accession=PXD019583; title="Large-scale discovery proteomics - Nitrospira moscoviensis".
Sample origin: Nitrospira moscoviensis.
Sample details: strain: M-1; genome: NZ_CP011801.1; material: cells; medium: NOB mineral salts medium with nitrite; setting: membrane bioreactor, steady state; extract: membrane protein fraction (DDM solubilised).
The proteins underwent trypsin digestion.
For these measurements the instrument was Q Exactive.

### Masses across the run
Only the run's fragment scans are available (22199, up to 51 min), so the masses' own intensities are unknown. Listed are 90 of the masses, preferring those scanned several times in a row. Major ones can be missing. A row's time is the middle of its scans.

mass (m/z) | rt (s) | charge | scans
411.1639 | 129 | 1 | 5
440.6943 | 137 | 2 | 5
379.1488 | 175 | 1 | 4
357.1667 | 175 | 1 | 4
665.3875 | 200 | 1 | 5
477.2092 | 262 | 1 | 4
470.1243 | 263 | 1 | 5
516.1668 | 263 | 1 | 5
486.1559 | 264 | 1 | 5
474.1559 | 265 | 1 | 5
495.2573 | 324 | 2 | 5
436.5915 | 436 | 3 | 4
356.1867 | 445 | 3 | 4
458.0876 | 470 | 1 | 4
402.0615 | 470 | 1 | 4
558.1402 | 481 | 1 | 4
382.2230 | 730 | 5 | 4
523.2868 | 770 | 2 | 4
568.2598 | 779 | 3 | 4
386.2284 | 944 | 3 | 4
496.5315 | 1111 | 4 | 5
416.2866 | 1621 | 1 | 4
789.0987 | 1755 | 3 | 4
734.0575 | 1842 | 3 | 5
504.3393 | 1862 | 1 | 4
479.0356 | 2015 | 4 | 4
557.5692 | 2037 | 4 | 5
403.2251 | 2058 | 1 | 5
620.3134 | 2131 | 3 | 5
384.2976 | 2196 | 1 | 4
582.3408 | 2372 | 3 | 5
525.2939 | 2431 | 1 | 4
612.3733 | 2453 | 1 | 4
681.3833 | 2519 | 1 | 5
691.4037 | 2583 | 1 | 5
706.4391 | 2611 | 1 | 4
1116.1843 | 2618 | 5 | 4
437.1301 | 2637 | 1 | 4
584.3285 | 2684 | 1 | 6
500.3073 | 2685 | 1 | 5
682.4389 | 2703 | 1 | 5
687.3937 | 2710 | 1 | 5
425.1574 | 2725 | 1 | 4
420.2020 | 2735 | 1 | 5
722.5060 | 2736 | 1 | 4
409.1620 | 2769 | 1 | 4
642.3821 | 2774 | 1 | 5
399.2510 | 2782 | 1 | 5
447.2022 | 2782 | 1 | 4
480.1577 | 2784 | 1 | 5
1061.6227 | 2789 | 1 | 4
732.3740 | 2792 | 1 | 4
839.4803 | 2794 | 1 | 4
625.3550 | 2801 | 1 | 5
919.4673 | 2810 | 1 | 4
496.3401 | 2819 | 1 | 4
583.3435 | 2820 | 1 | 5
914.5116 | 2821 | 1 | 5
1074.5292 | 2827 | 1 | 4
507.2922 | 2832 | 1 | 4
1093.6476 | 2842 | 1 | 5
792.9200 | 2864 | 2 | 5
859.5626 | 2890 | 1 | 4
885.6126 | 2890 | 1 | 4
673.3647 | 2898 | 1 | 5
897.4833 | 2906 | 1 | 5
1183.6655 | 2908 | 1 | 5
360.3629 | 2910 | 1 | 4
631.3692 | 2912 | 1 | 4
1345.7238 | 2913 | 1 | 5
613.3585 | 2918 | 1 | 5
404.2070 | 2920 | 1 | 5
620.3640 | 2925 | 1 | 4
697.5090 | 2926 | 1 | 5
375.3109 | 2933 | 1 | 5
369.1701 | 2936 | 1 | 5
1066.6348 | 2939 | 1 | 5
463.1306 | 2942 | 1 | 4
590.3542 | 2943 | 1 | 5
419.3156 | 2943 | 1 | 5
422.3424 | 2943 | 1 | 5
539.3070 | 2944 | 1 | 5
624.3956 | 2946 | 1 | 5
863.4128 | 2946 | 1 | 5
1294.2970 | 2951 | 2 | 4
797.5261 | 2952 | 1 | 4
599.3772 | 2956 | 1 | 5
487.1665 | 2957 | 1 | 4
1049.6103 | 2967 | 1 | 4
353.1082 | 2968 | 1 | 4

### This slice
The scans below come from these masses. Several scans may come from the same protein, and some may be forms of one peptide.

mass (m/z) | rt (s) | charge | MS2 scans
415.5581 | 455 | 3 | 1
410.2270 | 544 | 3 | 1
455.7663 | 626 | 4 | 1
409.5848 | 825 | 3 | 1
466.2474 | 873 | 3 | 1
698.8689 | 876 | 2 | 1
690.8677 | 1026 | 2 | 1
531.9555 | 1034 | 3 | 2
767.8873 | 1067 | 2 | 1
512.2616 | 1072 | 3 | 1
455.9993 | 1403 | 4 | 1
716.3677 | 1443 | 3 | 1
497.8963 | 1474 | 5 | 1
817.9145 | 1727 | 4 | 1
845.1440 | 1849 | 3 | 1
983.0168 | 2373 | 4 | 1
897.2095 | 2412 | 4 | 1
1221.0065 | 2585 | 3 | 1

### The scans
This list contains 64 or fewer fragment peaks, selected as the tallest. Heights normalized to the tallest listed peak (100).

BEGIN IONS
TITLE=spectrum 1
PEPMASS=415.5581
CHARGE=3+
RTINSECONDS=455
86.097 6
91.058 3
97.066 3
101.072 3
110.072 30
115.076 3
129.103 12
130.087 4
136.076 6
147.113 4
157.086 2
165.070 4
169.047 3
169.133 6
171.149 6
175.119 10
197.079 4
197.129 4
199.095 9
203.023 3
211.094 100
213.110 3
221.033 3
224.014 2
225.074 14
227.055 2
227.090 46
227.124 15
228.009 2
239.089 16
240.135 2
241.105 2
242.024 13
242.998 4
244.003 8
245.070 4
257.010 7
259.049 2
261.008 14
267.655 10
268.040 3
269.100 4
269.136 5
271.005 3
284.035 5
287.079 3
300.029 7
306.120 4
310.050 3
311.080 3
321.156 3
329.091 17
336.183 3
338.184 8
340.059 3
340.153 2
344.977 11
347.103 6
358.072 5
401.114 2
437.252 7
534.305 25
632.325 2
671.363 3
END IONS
Best match: M(ox)QKGIHPVYR
Confidence: 99%
Also possible: nothing close
Protein: Large ribosomal subunit protein bL31 (rpmE, A0A0K2G8I7)
Ion assignments: y1 at 175.119, y2 at 338.184, y3 at 437.252, y4 at 534.305, y4++ at 267.655, y5 at 671.363, y5++ at 336.183, y2-NH3 at 321.156, imm(L/I) at 86.097, imm(Q) at 101.072, imm(H) at 110.072, imm(Y) at 136.076

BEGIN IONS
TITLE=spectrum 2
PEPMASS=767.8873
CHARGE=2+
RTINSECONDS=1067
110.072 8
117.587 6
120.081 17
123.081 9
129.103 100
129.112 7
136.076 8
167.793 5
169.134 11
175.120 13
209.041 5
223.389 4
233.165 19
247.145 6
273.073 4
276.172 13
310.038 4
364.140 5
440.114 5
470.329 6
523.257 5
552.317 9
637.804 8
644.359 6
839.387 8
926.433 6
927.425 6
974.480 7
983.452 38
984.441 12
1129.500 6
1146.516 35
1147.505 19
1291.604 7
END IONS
Best match: LFKYGSGTGTNFSR
Confidence: 99%
Also possible: nothing close
Protein: Vitamin B12-dependent ribonucleotide reductase (nrdJ, A0A0K2GCN6)
Ion assignments: y1 at 175.120, y4 at 523.257, y8 at 839.387, y9 at 926.433, y10 at 983.452, y11 at 1146.516, y12++ at 637.804, b4 at 552.317, y11-NH3 at 1129.500, a2 at 233.165, int FK at 276.172, imm(F) at 120.081, imm(R) at 129.112, imm(Y) at 136.076

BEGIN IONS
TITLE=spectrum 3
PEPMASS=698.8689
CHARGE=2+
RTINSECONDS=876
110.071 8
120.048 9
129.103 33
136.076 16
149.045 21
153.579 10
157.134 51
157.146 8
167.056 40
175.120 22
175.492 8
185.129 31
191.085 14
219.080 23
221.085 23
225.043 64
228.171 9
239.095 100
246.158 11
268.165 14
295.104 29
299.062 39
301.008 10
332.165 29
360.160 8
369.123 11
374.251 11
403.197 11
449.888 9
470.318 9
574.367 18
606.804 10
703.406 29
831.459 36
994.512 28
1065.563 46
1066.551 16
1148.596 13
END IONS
Best match: ALM(ox)AYQESLKAR
Confidence: 99%
Also possible: nothing close
Protein: Putative Peptidyl-prolyl cis-trans isomerase D (NITMOv2_0866, A0A0K2G8J9)
Ion assignments: y1 at 175.120, y2 at 246.158, y3 at 374.251, y5 at 574.367, y6 at 703.406, y7 at 831.459, y8 at 994.512, y9 at 1065.563, y10++ at 606.804, b2 at 185.129, b3 at 332.165, b4 at 403.197, y10-CH4SO at 1148.596, b3-CH4SO at 268.165, a2 at 157.134, imm(Y) at 136.076

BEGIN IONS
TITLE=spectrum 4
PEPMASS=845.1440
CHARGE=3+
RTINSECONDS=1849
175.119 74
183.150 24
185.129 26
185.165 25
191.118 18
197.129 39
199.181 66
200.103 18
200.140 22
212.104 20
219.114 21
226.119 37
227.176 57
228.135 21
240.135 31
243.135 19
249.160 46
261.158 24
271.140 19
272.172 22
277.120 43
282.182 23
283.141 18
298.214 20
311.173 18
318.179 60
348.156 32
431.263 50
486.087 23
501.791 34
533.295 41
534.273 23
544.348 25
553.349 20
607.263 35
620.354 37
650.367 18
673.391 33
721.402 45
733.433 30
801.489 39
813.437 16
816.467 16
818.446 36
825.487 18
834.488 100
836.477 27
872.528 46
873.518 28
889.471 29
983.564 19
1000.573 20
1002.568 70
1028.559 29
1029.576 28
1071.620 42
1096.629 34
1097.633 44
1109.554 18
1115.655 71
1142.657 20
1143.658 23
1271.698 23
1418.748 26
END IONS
Best match: LLAANHLTPAIFEAAQAKEILGNK
Confidence: 99%
Also possible: nothing close
Protein: Putative Peptidyl-prolyl cis-trans isomerase D (NITMOv2_0866, A0A0K2G8J9)
Ion assignments: y2 at 261.158, y3 at 318.179, y4 at 431.263, y5 at 544.348, y6 at 673.391, y7 at 801.489, y8 at 872.528, y9 at 1000.573, y10 at 1071.620, y11 at 1142.657, y12 at 1271.698, b2 at 227.176, b3 at 298.214, b6 at 620.354, b7 at 733.433, b8 at 834.488, b10 at 1002.568, b10++ at 501.791, b11 at 1115.655, y9-NH3 at 983.564, b8-H2O at 816.467, a2 at 199.181, int LA at 185.129, int AQ at 200.103, int AK at 200.140, int EI at 243.135, int AAQ at 271.140, int FE at 277.120, int PAI at 282.182, int FEA at 348.156, y11 M+1 at 1143.658

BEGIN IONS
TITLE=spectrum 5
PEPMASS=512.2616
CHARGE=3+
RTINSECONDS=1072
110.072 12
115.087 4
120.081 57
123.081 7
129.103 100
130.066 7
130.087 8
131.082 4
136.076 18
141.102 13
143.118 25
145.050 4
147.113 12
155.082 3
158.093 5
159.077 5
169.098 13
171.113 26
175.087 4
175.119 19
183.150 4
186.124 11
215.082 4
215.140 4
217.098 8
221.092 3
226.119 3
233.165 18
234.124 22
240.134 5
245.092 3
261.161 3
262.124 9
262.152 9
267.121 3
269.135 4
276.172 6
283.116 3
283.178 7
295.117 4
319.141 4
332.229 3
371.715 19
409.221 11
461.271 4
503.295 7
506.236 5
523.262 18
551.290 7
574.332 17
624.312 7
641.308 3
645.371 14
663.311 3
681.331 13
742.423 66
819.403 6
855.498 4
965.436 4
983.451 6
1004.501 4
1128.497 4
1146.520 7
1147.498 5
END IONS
The same neutral mass as scan 2, at another charge and at about the same time. Shared peaks include that scan's y1, y4, y10 and y11.
Best match: LFKYGSGTGTNFSR
Confidence: 99%
Also possible: nothing close
Protein: Vitamin B12-dependent ribonucleotide reductase (nrdJ, A0A0K2GCN6)
Ion assignments: y1 at 175.119, y2 at 262.152, y3 at 409.221, y4 at 523.262, y5 at 624.312, y6 at 681.331, y10 at 983.451, y11 at 1146.520, b2 at 261.161, y1-NH3 at 158.093, y4-NH3 at 506.236, y10-H2O at 965.436, y11-H2O at 1128.497, b3-H2O++ at 186.124, a2 at 233.165, imm(F) at 120.081, imm(Y) at 136.076

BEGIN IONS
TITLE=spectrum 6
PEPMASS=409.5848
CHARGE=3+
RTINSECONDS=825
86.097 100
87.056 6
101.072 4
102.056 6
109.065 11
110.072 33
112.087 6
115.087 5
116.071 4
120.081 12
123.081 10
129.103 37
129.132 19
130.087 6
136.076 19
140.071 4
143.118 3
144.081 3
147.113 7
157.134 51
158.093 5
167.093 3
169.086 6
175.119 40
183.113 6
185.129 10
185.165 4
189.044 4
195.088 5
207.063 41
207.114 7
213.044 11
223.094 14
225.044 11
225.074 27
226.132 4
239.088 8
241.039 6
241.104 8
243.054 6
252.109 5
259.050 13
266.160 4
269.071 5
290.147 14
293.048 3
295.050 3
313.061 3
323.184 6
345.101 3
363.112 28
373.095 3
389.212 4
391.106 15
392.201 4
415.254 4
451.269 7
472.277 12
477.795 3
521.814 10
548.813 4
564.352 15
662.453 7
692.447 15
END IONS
Best match: AIVGGHKLYLR
Confidence: 99%
Also possible: nothing close
Protein: Vitamin B12-dependent ribonucleotide reductase (nrdJ, A0A0K2GCN6)
Ion assignments: y1 at 175.119, y3 at 451.269, y4 at 564.352, y5 at 692.447, y6++ at 415.254, y8++ at 472.277, y9++ at 521.814, b2 at 185.129, y1-NH3 at 158.093, a2 at 157.134, int GH-CO at 167.093, int GH at 195.088, int GGH at 252.109, int HK at 266.160, int GHK at 323.184, imm(L/I) at 86.097, imm(H) at 110.072, imm(R-NH3) at 112.087, imm(Y) at 136.076

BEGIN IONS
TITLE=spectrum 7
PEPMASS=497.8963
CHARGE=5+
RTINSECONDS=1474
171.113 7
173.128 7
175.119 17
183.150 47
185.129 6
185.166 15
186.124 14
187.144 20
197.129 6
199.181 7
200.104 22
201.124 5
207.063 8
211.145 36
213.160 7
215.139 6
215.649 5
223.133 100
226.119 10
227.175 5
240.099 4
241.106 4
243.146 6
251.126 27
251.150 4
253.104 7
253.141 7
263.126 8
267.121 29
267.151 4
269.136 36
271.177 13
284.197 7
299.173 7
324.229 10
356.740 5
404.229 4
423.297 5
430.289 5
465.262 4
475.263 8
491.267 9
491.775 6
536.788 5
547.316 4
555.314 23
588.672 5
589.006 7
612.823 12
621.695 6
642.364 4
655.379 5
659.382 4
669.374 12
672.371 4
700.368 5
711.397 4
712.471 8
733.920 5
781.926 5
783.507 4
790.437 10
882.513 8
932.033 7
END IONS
Best match: AAGVPLIVAINKIDKPGANPDRVR at M+1
Confidence: 99%
Also possible: nothing close
Protein: Translation initiation factor IF-2 (infB, A0A0K2GJQ7)
Ion assignments: y1 at 175.119, y3 at 430.289, y3++ at 215.649, y5 at 642.364, y9++ at 491.267, y10++ at 555.314, y11++ at 612.823, y12++ at 669.374, y14++ at 790.437, y16++ at 882.513, y16+++ at 588.672, y17++ at 932.033, y17+++ at 621.695, y18+++ at 659.382, b3 at 200.104, b4 at 299.173, y14-NH3++ at 781.926, a4 at 271.177, int PGA at 226.119, int IVA at 284.197, int PLI at 324.229, int VPLI at 423.297, y16+++ M+1 at 589.006

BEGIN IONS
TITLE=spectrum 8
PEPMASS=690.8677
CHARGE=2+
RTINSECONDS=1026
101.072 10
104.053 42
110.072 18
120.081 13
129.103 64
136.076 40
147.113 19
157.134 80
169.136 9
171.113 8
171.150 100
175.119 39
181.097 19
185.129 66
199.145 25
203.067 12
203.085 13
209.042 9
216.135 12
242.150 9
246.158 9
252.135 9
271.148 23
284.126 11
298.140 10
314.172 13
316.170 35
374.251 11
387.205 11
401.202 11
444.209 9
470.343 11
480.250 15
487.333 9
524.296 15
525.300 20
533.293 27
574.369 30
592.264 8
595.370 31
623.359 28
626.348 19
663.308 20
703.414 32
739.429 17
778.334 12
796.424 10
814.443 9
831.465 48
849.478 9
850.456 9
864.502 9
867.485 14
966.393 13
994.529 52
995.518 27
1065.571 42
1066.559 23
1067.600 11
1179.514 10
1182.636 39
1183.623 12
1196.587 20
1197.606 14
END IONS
Compared with scan 3, the neutral mass is about 16.00 Da lighter. Shared peaks include scan 3's y1, y2, y3, y5, y6, y7, y8 and y9. Moved by the same mass: scan 3's b3 to 316.170, b4 to 387.205.
Best match: ALMAYQESLKAR
Confidence: 99%
Also possible: nothing close
Protein: Putative Peptidyl-prolyl cis-trans isomerase D (NITMOv2_0866, A0A0K2G8J9)
Ion assignments: y1 at 175.119, y2 at 246.158, y3 at 374.251, y4 at 487.333, y5 at 574.369, y6 at 703.414, y7 at 831.465, y8 at 994.529, y9 at 1065.571, y9++ at 533.293, y10 at 1196.587, b2 at 185.129, b3 at 316.170, b4 at 387.205, y7-NH3 at 814.443, a2 at 157.134, int MA at 203.085, imm(Q) at 101.072, imm(M) at 104.053, imm(Y) at 136.076
Likely co-fragmented peptide: VVDSLQLTSKYK, 2+, precursor 690.90. Ions: y1 at 147.113, b2 at 199.145, b3 at 314.172, b4 at 401.202, y5 at 626.348, y10 at 1182.636

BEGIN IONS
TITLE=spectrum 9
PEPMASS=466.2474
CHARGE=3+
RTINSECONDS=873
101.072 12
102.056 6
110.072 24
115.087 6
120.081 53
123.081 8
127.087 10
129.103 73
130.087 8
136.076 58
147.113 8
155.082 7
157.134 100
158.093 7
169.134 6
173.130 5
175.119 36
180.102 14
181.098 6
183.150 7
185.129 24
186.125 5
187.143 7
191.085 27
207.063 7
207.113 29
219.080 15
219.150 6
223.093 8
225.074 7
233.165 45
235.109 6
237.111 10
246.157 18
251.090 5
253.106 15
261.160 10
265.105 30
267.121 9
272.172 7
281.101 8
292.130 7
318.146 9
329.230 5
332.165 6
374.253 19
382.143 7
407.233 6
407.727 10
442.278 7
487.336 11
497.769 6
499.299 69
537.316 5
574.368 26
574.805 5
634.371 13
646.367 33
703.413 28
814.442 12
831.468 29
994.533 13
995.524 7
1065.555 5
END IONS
Same neutral mass as scan 3, in a different charge state and at about the same time. Recurring here: scan 3's b3, y1, y2, y3, y5, y6, y7 and y8.
Best match: ALM(ox)AYQESLKAR
Confidence: 99%
Also possible: nothing close
Protein: Putative Peptidyl-prolyl cis-trans isomerase D (NITMOv2_0866, A0A0K2G8J9)
Ion assignments: y1 at 175.119, y2 at 246.157, y3 at 374.253, y4 at 487.336, y5 at 574.368, y6 at 703.413, y7 at 831.468, y8 at 994.533, y8++ at 497.769, b2 at 185.129, b3 at 332.165, y1-NH3 at 158.093, y7-NH3 at 814.442, y7-H2O++ at 407.233, y7-NH3++ at 407.727, a2 at 157.134, int M(ox)AY at 382.143, imm(Q) at 101.072, imm(E) at 102.056, imm(Y) at 136.076

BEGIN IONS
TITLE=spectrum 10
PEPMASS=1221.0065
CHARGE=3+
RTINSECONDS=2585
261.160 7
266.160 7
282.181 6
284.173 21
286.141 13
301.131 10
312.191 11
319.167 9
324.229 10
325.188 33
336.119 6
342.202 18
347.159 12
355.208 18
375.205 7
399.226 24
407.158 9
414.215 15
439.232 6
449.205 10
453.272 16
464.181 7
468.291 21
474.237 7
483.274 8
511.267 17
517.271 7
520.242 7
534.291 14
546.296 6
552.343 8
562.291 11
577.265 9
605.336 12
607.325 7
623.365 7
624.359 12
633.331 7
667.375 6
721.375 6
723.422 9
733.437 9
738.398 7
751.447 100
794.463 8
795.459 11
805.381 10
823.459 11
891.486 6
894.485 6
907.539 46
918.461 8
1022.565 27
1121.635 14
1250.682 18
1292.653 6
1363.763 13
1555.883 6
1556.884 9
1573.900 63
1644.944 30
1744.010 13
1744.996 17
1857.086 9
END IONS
Best match: no reliable match

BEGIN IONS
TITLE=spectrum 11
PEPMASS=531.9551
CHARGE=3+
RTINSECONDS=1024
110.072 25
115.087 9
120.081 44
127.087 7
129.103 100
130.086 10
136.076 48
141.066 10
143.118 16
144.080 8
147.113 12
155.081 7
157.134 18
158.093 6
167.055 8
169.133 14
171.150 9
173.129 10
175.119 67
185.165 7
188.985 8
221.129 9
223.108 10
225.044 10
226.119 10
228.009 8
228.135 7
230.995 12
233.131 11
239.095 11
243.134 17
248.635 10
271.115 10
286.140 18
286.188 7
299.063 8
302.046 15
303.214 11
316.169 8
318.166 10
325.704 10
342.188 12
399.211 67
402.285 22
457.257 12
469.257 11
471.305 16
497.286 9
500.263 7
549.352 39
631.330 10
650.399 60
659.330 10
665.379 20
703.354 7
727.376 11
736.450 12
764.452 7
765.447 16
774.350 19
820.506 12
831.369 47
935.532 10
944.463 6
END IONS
Best match: RGQGPYDGLTFVKR
Confidence: 99%
Also possible: nothing close
Protein: Vitamin B12-dependent ribonucleotide reductase (nrdJ, A0A0K2GCN6)
Ion assignments: y1 at 175.119, y2 at 303.214, y3 at 402.285, y4 at 549.352, y5 at 650.399, y5++ at 325.704, y7 at 820.506, y8 at 935.532, b3 at 342.188, b4 at 399.211, b5++ at 248.635, b6 at 659.330, b7 at 774.350, b8 at 831.369, b9 at 944.463, y1-NH3 at 158.093, y2-NH3 at 286.188, a6 at 631.330, int GP-CO at 127.087, int GP at 155.081, int DGL at 286.140, imm(F) at 120.081, imm(Y) at 136.076

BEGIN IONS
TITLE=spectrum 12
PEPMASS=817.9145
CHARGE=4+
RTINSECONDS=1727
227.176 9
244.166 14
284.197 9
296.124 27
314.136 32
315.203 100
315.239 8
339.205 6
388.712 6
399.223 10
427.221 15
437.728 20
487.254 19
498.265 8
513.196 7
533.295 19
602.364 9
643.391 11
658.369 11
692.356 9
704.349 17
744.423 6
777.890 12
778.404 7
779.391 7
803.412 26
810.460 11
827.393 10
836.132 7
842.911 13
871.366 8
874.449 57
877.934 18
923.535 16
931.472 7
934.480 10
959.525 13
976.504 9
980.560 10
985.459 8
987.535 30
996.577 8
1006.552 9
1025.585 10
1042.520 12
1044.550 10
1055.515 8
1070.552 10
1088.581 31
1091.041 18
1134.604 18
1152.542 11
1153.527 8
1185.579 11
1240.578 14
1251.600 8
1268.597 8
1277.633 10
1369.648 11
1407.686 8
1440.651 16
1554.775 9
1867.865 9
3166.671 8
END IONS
Best match: M(ox)VVRDSVALTPSEIAEGQALMARPQDGDPAK
Confidence: 90%
Also possible: nothing close
Protein: Putative Peptidyl-prolyl cis-trans isomerase D (NITMOv2_0866, A0A0K2G8J9)
Ion assignments: y3 at 315.203, y5 at 487.254, y8 at 827.393, y11 at 1185.579, y15 at 1554.775, y15++ at 777.890, y17++ at 877.934, y18++ at 934.480, y21++ at 1091.041, b6 at 704.349, b7 at 803.412, b8 at 874.449, b8++ at 437.728, b9 at 987.535, b10 at 1088.581, b9-CH4SO at 923.535, b13-H2O++ at 692.356, int VAL at 284.197, int PSE-H2O at 296.124, int PSE at 314.136, int LTPS at 399.223, int PSEI at 427.221, int PQDGD at 513.196

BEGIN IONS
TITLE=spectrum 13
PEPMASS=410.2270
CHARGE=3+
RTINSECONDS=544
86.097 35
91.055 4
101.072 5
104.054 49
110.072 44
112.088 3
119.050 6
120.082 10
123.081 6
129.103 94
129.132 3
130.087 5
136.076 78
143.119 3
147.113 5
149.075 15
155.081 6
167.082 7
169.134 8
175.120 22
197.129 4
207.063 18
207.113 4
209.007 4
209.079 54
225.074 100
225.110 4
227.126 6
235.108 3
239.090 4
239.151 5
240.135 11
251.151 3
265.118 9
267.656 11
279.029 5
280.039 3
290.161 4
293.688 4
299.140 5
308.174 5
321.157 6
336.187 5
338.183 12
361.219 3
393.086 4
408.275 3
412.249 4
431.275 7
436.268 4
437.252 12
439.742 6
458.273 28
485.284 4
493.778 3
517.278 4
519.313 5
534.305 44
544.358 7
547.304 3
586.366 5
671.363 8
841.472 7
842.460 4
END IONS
Compared with scan 1, the neutral mass is about 15.99 Da lighter. Recurring here: scan 1's y1, y2, y3, y4, y4++, y5 and y5++.
Best match: MQKGIHPVYR
Confidence: 99%
Also possible: nothing close
Protein: Large ribosomal subunit protein bL31 (rpmE, A0A0K2G8I7)
Ion assignments: y1 at 175.120, y2 at 338.183, y3 at 437.252, y4 at 534.305, y4++ at 267.656, y5 at 671.363, y5++ at 336.187, y7 at 841.472, y8++ at 485.284, y2-NH3 at 321.157, y4-NH3 at 517.278, int GIH at 308.174, int KGIH at 436.268, imm(L/I) at 86.097, imm(Q) at 101.072, imm(M) at 104.054, imm(H) at 110.072, imm(R-NH3) at 112.088, imm(Y) at 136.076

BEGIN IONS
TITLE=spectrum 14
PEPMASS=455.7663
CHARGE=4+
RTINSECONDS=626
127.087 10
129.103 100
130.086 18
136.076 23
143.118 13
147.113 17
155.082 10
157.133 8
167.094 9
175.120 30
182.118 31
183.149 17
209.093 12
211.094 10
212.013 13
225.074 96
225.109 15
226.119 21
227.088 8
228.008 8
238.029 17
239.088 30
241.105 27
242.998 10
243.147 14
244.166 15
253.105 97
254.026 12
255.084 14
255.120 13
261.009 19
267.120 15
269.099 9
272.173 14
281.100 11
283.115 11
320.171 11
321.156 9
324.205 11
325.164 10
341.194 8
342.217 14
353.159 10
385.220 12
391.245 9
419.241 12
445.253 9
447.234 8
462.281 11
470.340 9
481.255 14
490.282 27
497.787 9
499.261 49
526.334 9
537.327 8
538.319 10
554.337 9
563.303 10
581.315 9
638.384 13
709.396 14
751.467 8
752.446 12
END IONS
Best match: NKVALKGPTTTPIGTGHK
Confidence: 90%
Also possible: nothing close
Protein: Isocitrate dehydrogenase [NAD] catalytic subunit 5, mitochondrial (IDH, A0A0K2GFJ5)
Ion assignments: y1 at 147.113, y3 at 341.194, y5 at 499.261, y5+++ at 167.094, y7 at 709.396, b2 at 243.147, b3 at 342.217, b5 at 526.334, y1-H2O at 129.103, y1-NH3 at 130.086, y5-H2O at 481.255, b2-NH3 at 226.119, b3-H2O at 324.205

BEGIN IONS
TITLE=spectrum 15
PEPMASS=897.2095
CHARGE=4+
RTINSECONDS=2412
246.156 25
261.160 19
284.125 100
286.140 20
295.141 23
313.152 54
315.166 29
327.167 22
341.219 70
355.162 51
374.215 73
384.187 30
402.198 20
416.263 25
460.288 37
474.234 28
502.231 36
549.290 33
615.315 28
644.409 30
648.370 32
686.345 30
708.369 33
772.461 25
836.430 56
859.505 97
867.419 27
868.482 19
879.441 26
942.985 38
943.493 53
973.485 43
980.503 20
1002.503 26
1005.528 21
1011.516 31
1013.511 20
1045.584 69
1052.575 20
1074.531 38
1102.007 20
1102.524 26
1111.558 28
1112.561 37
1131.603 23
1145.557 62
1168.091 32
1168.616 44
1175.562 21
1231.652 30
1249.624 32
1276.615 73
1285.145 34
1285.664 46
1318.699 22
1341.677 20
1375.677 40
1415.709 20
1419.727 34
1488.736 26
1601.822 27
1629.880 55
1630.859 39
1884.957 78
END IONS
Best match: ATAASPADAFLAYLAEHPADLLVMATHQYEGLAR at M+1
Confidence: 99%
Also possible: nothing close
Protein: Putative Universal stress protein (NITMOv2_1043, A0A0K2G9E5)
Ion assignments: y2 at 246.156, y4 at 416.263, y6 at 708.369, y7 at 836.430, y8 at 973.485, y9 at 1074.531, y10 at 1145.557, y11 at 1276.615, y12 at 1375.677, y13 at 1488.736, y14 at 1601.822, y17 at 1884.957, y17++ at 942.985, y18++ at 1011.516, y20++ at 1111.558, y21++ at 1168.091, y22++ at 1249.624, y23++ at 1285.145, y24++ at 1341.677, b4 at 315.166, b5 at 402.198, y18-H2O++ at 1002.503, b5-H2O at 384.187, int PAD at 284.125, int AASP at 327.167, int PADA at 355.162, int PADAF at 502.231, int PADAFL at 615.315, y17++ M+1 at 943.493

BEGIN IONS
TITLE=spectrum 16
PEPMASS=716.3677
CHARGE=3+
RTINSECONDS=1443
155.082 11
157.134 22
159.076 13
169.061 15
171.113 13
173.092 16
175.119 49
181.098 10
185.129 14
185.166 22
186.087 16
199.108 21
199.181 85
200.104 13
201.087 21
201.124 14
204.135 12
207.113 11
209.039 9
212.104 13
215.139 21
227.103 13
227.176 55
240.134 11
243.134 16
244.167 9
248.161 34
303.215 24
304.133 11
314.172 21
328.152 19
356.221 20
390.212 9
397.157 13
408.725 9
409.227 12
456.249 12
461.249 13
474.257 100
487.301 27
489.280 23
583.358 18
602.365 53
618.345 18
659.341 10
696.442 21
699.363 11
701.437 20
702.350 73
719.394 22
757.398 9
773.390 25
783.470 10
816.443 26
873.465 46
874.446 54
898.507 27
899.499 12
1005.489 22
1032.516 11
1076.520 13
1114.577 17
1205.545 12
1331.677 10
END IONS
Best match: VRVVELSDTDSAGPTMAQIR at M+2
Confidence: 90%
Also possible: nothing close
Protein: DNA polymerase III subunit gamma/tau (dnaX, A0A0K2G706)
Ion assignments: y1 at 175.119, y4 at 487.301, y5 at 618.345, y6 at 719.394, y7 at 816.443, y7++ at 408.725, y8 at 873.465, b5 at 583.358, b6 at 696.442, b7 at 783.470, b8 at 898.507, b10 at 1114.577, int TMA at 304.133, y7++ M+1 at 409.227

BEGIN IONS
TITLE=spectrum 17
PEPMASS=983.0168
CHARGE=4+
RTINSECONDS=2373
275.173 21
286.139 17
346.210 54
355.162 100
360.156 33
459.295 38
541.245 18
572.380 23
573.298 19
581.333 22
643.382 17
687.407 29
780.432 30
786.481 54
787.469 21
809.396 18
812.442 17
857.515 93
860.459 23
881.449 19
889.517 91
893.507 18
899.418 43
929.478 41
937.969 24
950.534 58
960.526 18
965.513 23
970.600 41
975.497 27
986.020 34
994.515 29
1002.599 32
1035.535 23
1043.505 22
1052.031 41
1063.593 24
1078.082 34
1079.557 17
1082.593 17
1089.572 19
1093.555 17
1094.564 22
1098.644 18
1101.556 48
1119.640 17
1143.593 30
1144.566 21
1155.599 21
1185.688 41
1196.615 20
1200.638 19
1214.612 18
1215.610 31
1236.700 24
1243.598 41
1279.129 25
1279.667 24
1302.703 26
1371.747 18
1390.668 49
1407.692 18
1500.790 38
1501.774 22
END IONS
Best match: SSEIRNPDGSTVFKLENIDVPEQWSQLAVDILAQK at M+2
Confidence: 90%
Also possible: SSEIRNPDGSTVFKLENIDVPEQ(deam)WSQLAVDILAQK at M+1 - 10%
The extra dalton could be deamidation or an isotope peak.
Protein: Vitamin B12-dependent ribonucleotide reductase (nrdJ, A0A0K2GCN6)
Ion assignments under the best match: y2 at 275.173, y3 at 346.210, y4 at 459.295, y5 at 572.380, y6 at 687.407, y7 at 786.481, y8 at 857.515, y9 at 970.600, y11 at 1185.688, b5 at 573.298, b8 at 899.418, b12 at 1243.598, b13 at 1390.668, b17++ at 937.969, b18++ at 994.515, b19++ at 1052.031, b20++ at 1101.556, b22++ at 1214.612, b19-NH3++ at 1043.505, a12 at 1215.610, int AVD at 286.139, int PEQ at 355.162, int PEQW at 541.245

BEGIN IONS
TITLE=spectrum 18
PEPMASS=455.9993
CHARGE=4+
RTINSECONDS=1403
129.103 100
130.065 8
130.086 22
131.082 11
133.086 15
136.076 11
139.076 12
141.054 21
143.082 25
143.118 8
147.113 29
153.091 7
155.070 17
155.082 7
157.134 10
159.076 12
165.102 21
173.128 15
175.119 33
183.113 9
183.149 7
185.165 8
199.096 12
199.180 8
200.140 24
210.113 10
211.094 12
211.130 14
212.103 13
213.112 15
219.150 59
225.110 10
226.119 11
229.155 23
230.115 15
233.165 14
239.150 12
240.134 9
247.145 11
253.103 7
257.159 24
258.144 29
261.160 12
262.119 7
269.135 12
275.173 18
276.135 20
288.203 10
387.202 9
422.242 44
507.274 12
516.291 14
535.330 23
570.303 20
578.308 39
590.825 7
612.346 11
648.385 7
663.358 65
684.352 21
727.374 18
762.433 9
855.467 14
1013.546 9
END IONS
Best match: AASAKDRVLQDMLFQK
Confidence: 90%
Also possible: nothing close
Protein: Putative Peptidyl-prolyl cis-trans isomerase D (NITMOv2_0866, A0A0K2G8J9)
Ion assignments: y1 at 147.113, y2 at 275.173, y3 at 422.242, y4 at 535.330, b2 at 143.082, b3 at 230.115, b11++ at 578.308, y1-H2O at 129.103, y1-NH3 at 130.086, y2-NH3 at 258.144, b3-H2O at 212.103

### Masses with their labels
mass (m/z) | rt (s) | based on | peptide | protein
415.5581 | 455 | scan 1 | M(ox)QKGIHPVYR | rpmE
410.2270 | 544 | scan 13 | MQKGIHPVYR | rpmE
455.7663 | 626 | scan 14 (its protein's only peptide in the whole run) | NKVALKGPTTTPIGTGHK | IDH (rests on one peptide)
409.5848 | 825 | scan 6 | AIVGGHKLYLR | nrdJ
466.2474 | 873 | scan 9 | ALM(ox)AYQESLKAR | Putative Peptidyl-prolyl cis-trans isomerase D (A0A0K2G8J9)
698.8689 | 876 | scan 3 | ALM(ox)AYQESLKAR | Putative Peptidyl-prolyl cis-trans isomerase D (A0A0K2G8J9)
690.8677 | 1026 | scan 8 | ALMAYQESLKAR | Putative Peptidyl-prolyl cis-trans isomerase D (A0A0K2G8J9)
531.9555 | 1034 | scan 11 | RGQGPYDGLTFVKR | nrdJ
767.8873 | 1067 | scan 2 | LFKYGSGTGTNFSR | nrdJ
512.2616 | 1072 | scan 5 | LFKYGSGTGTNFSR | nrdJ
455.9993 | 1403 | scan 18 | AASAKDRVLQDMLFQK | Putative Peptidyl-prolyl cis-trans isomerase D (A0A0K2G8J9)
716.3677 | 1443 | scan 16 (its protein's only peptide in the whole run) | VRVVELSDTDSAGPTMAQIR at M+2 | dnaX (rests on one peptide)
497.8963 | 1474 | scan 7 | AAGVPLIVAINKIDKPGANPDRVR at M+1 | infB
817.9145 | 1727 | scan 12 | M(ox)VVRDSVALTPSEIAEGQALMARPQDGDPAK | Putative Peptidyl-prolyl cis-trans isomerase D (A0A0K2G8J9)
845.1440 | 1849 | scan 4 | LLAANHLTPAIFEAAQAKEILGNK | Putative Peptidyl-prolyl cis-trans isomerase D (A0A0K2G8J9)
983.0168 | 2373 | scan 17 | SSEIRNPDGSTVFKLENIDVPEQWSQLAVDILAQK at M+2 | nrdJ
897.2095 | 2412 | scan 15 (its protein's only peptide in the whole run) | ATAASPADAFLAYLAEHPADLLVMATHQYEGLAR at M+1 | Putative Universal stress protein (A0A0K2G9E5) (rests on one peptide)
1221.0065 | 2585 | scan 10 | unassigned | -

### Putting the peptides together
- Scans 2, 5, 6, 11 and 17: 4 peptides of Vitamin B12-dependent ribonucleotide reductase (nrdJ, A0A0K2GCN6). These scans cover residues 10-58, 208-221 and 957-967 of its 1176 residues.
- Scans 3, 4, 8, 9, 12 and 18: 4 peptides of Putative Peptidyl-prolyl cis-trans isomerase D (NITMOv2_0866, A0A0K2G8J9). These scans cover residues 135-158, 161-207 and 211-222 of its 232 residues.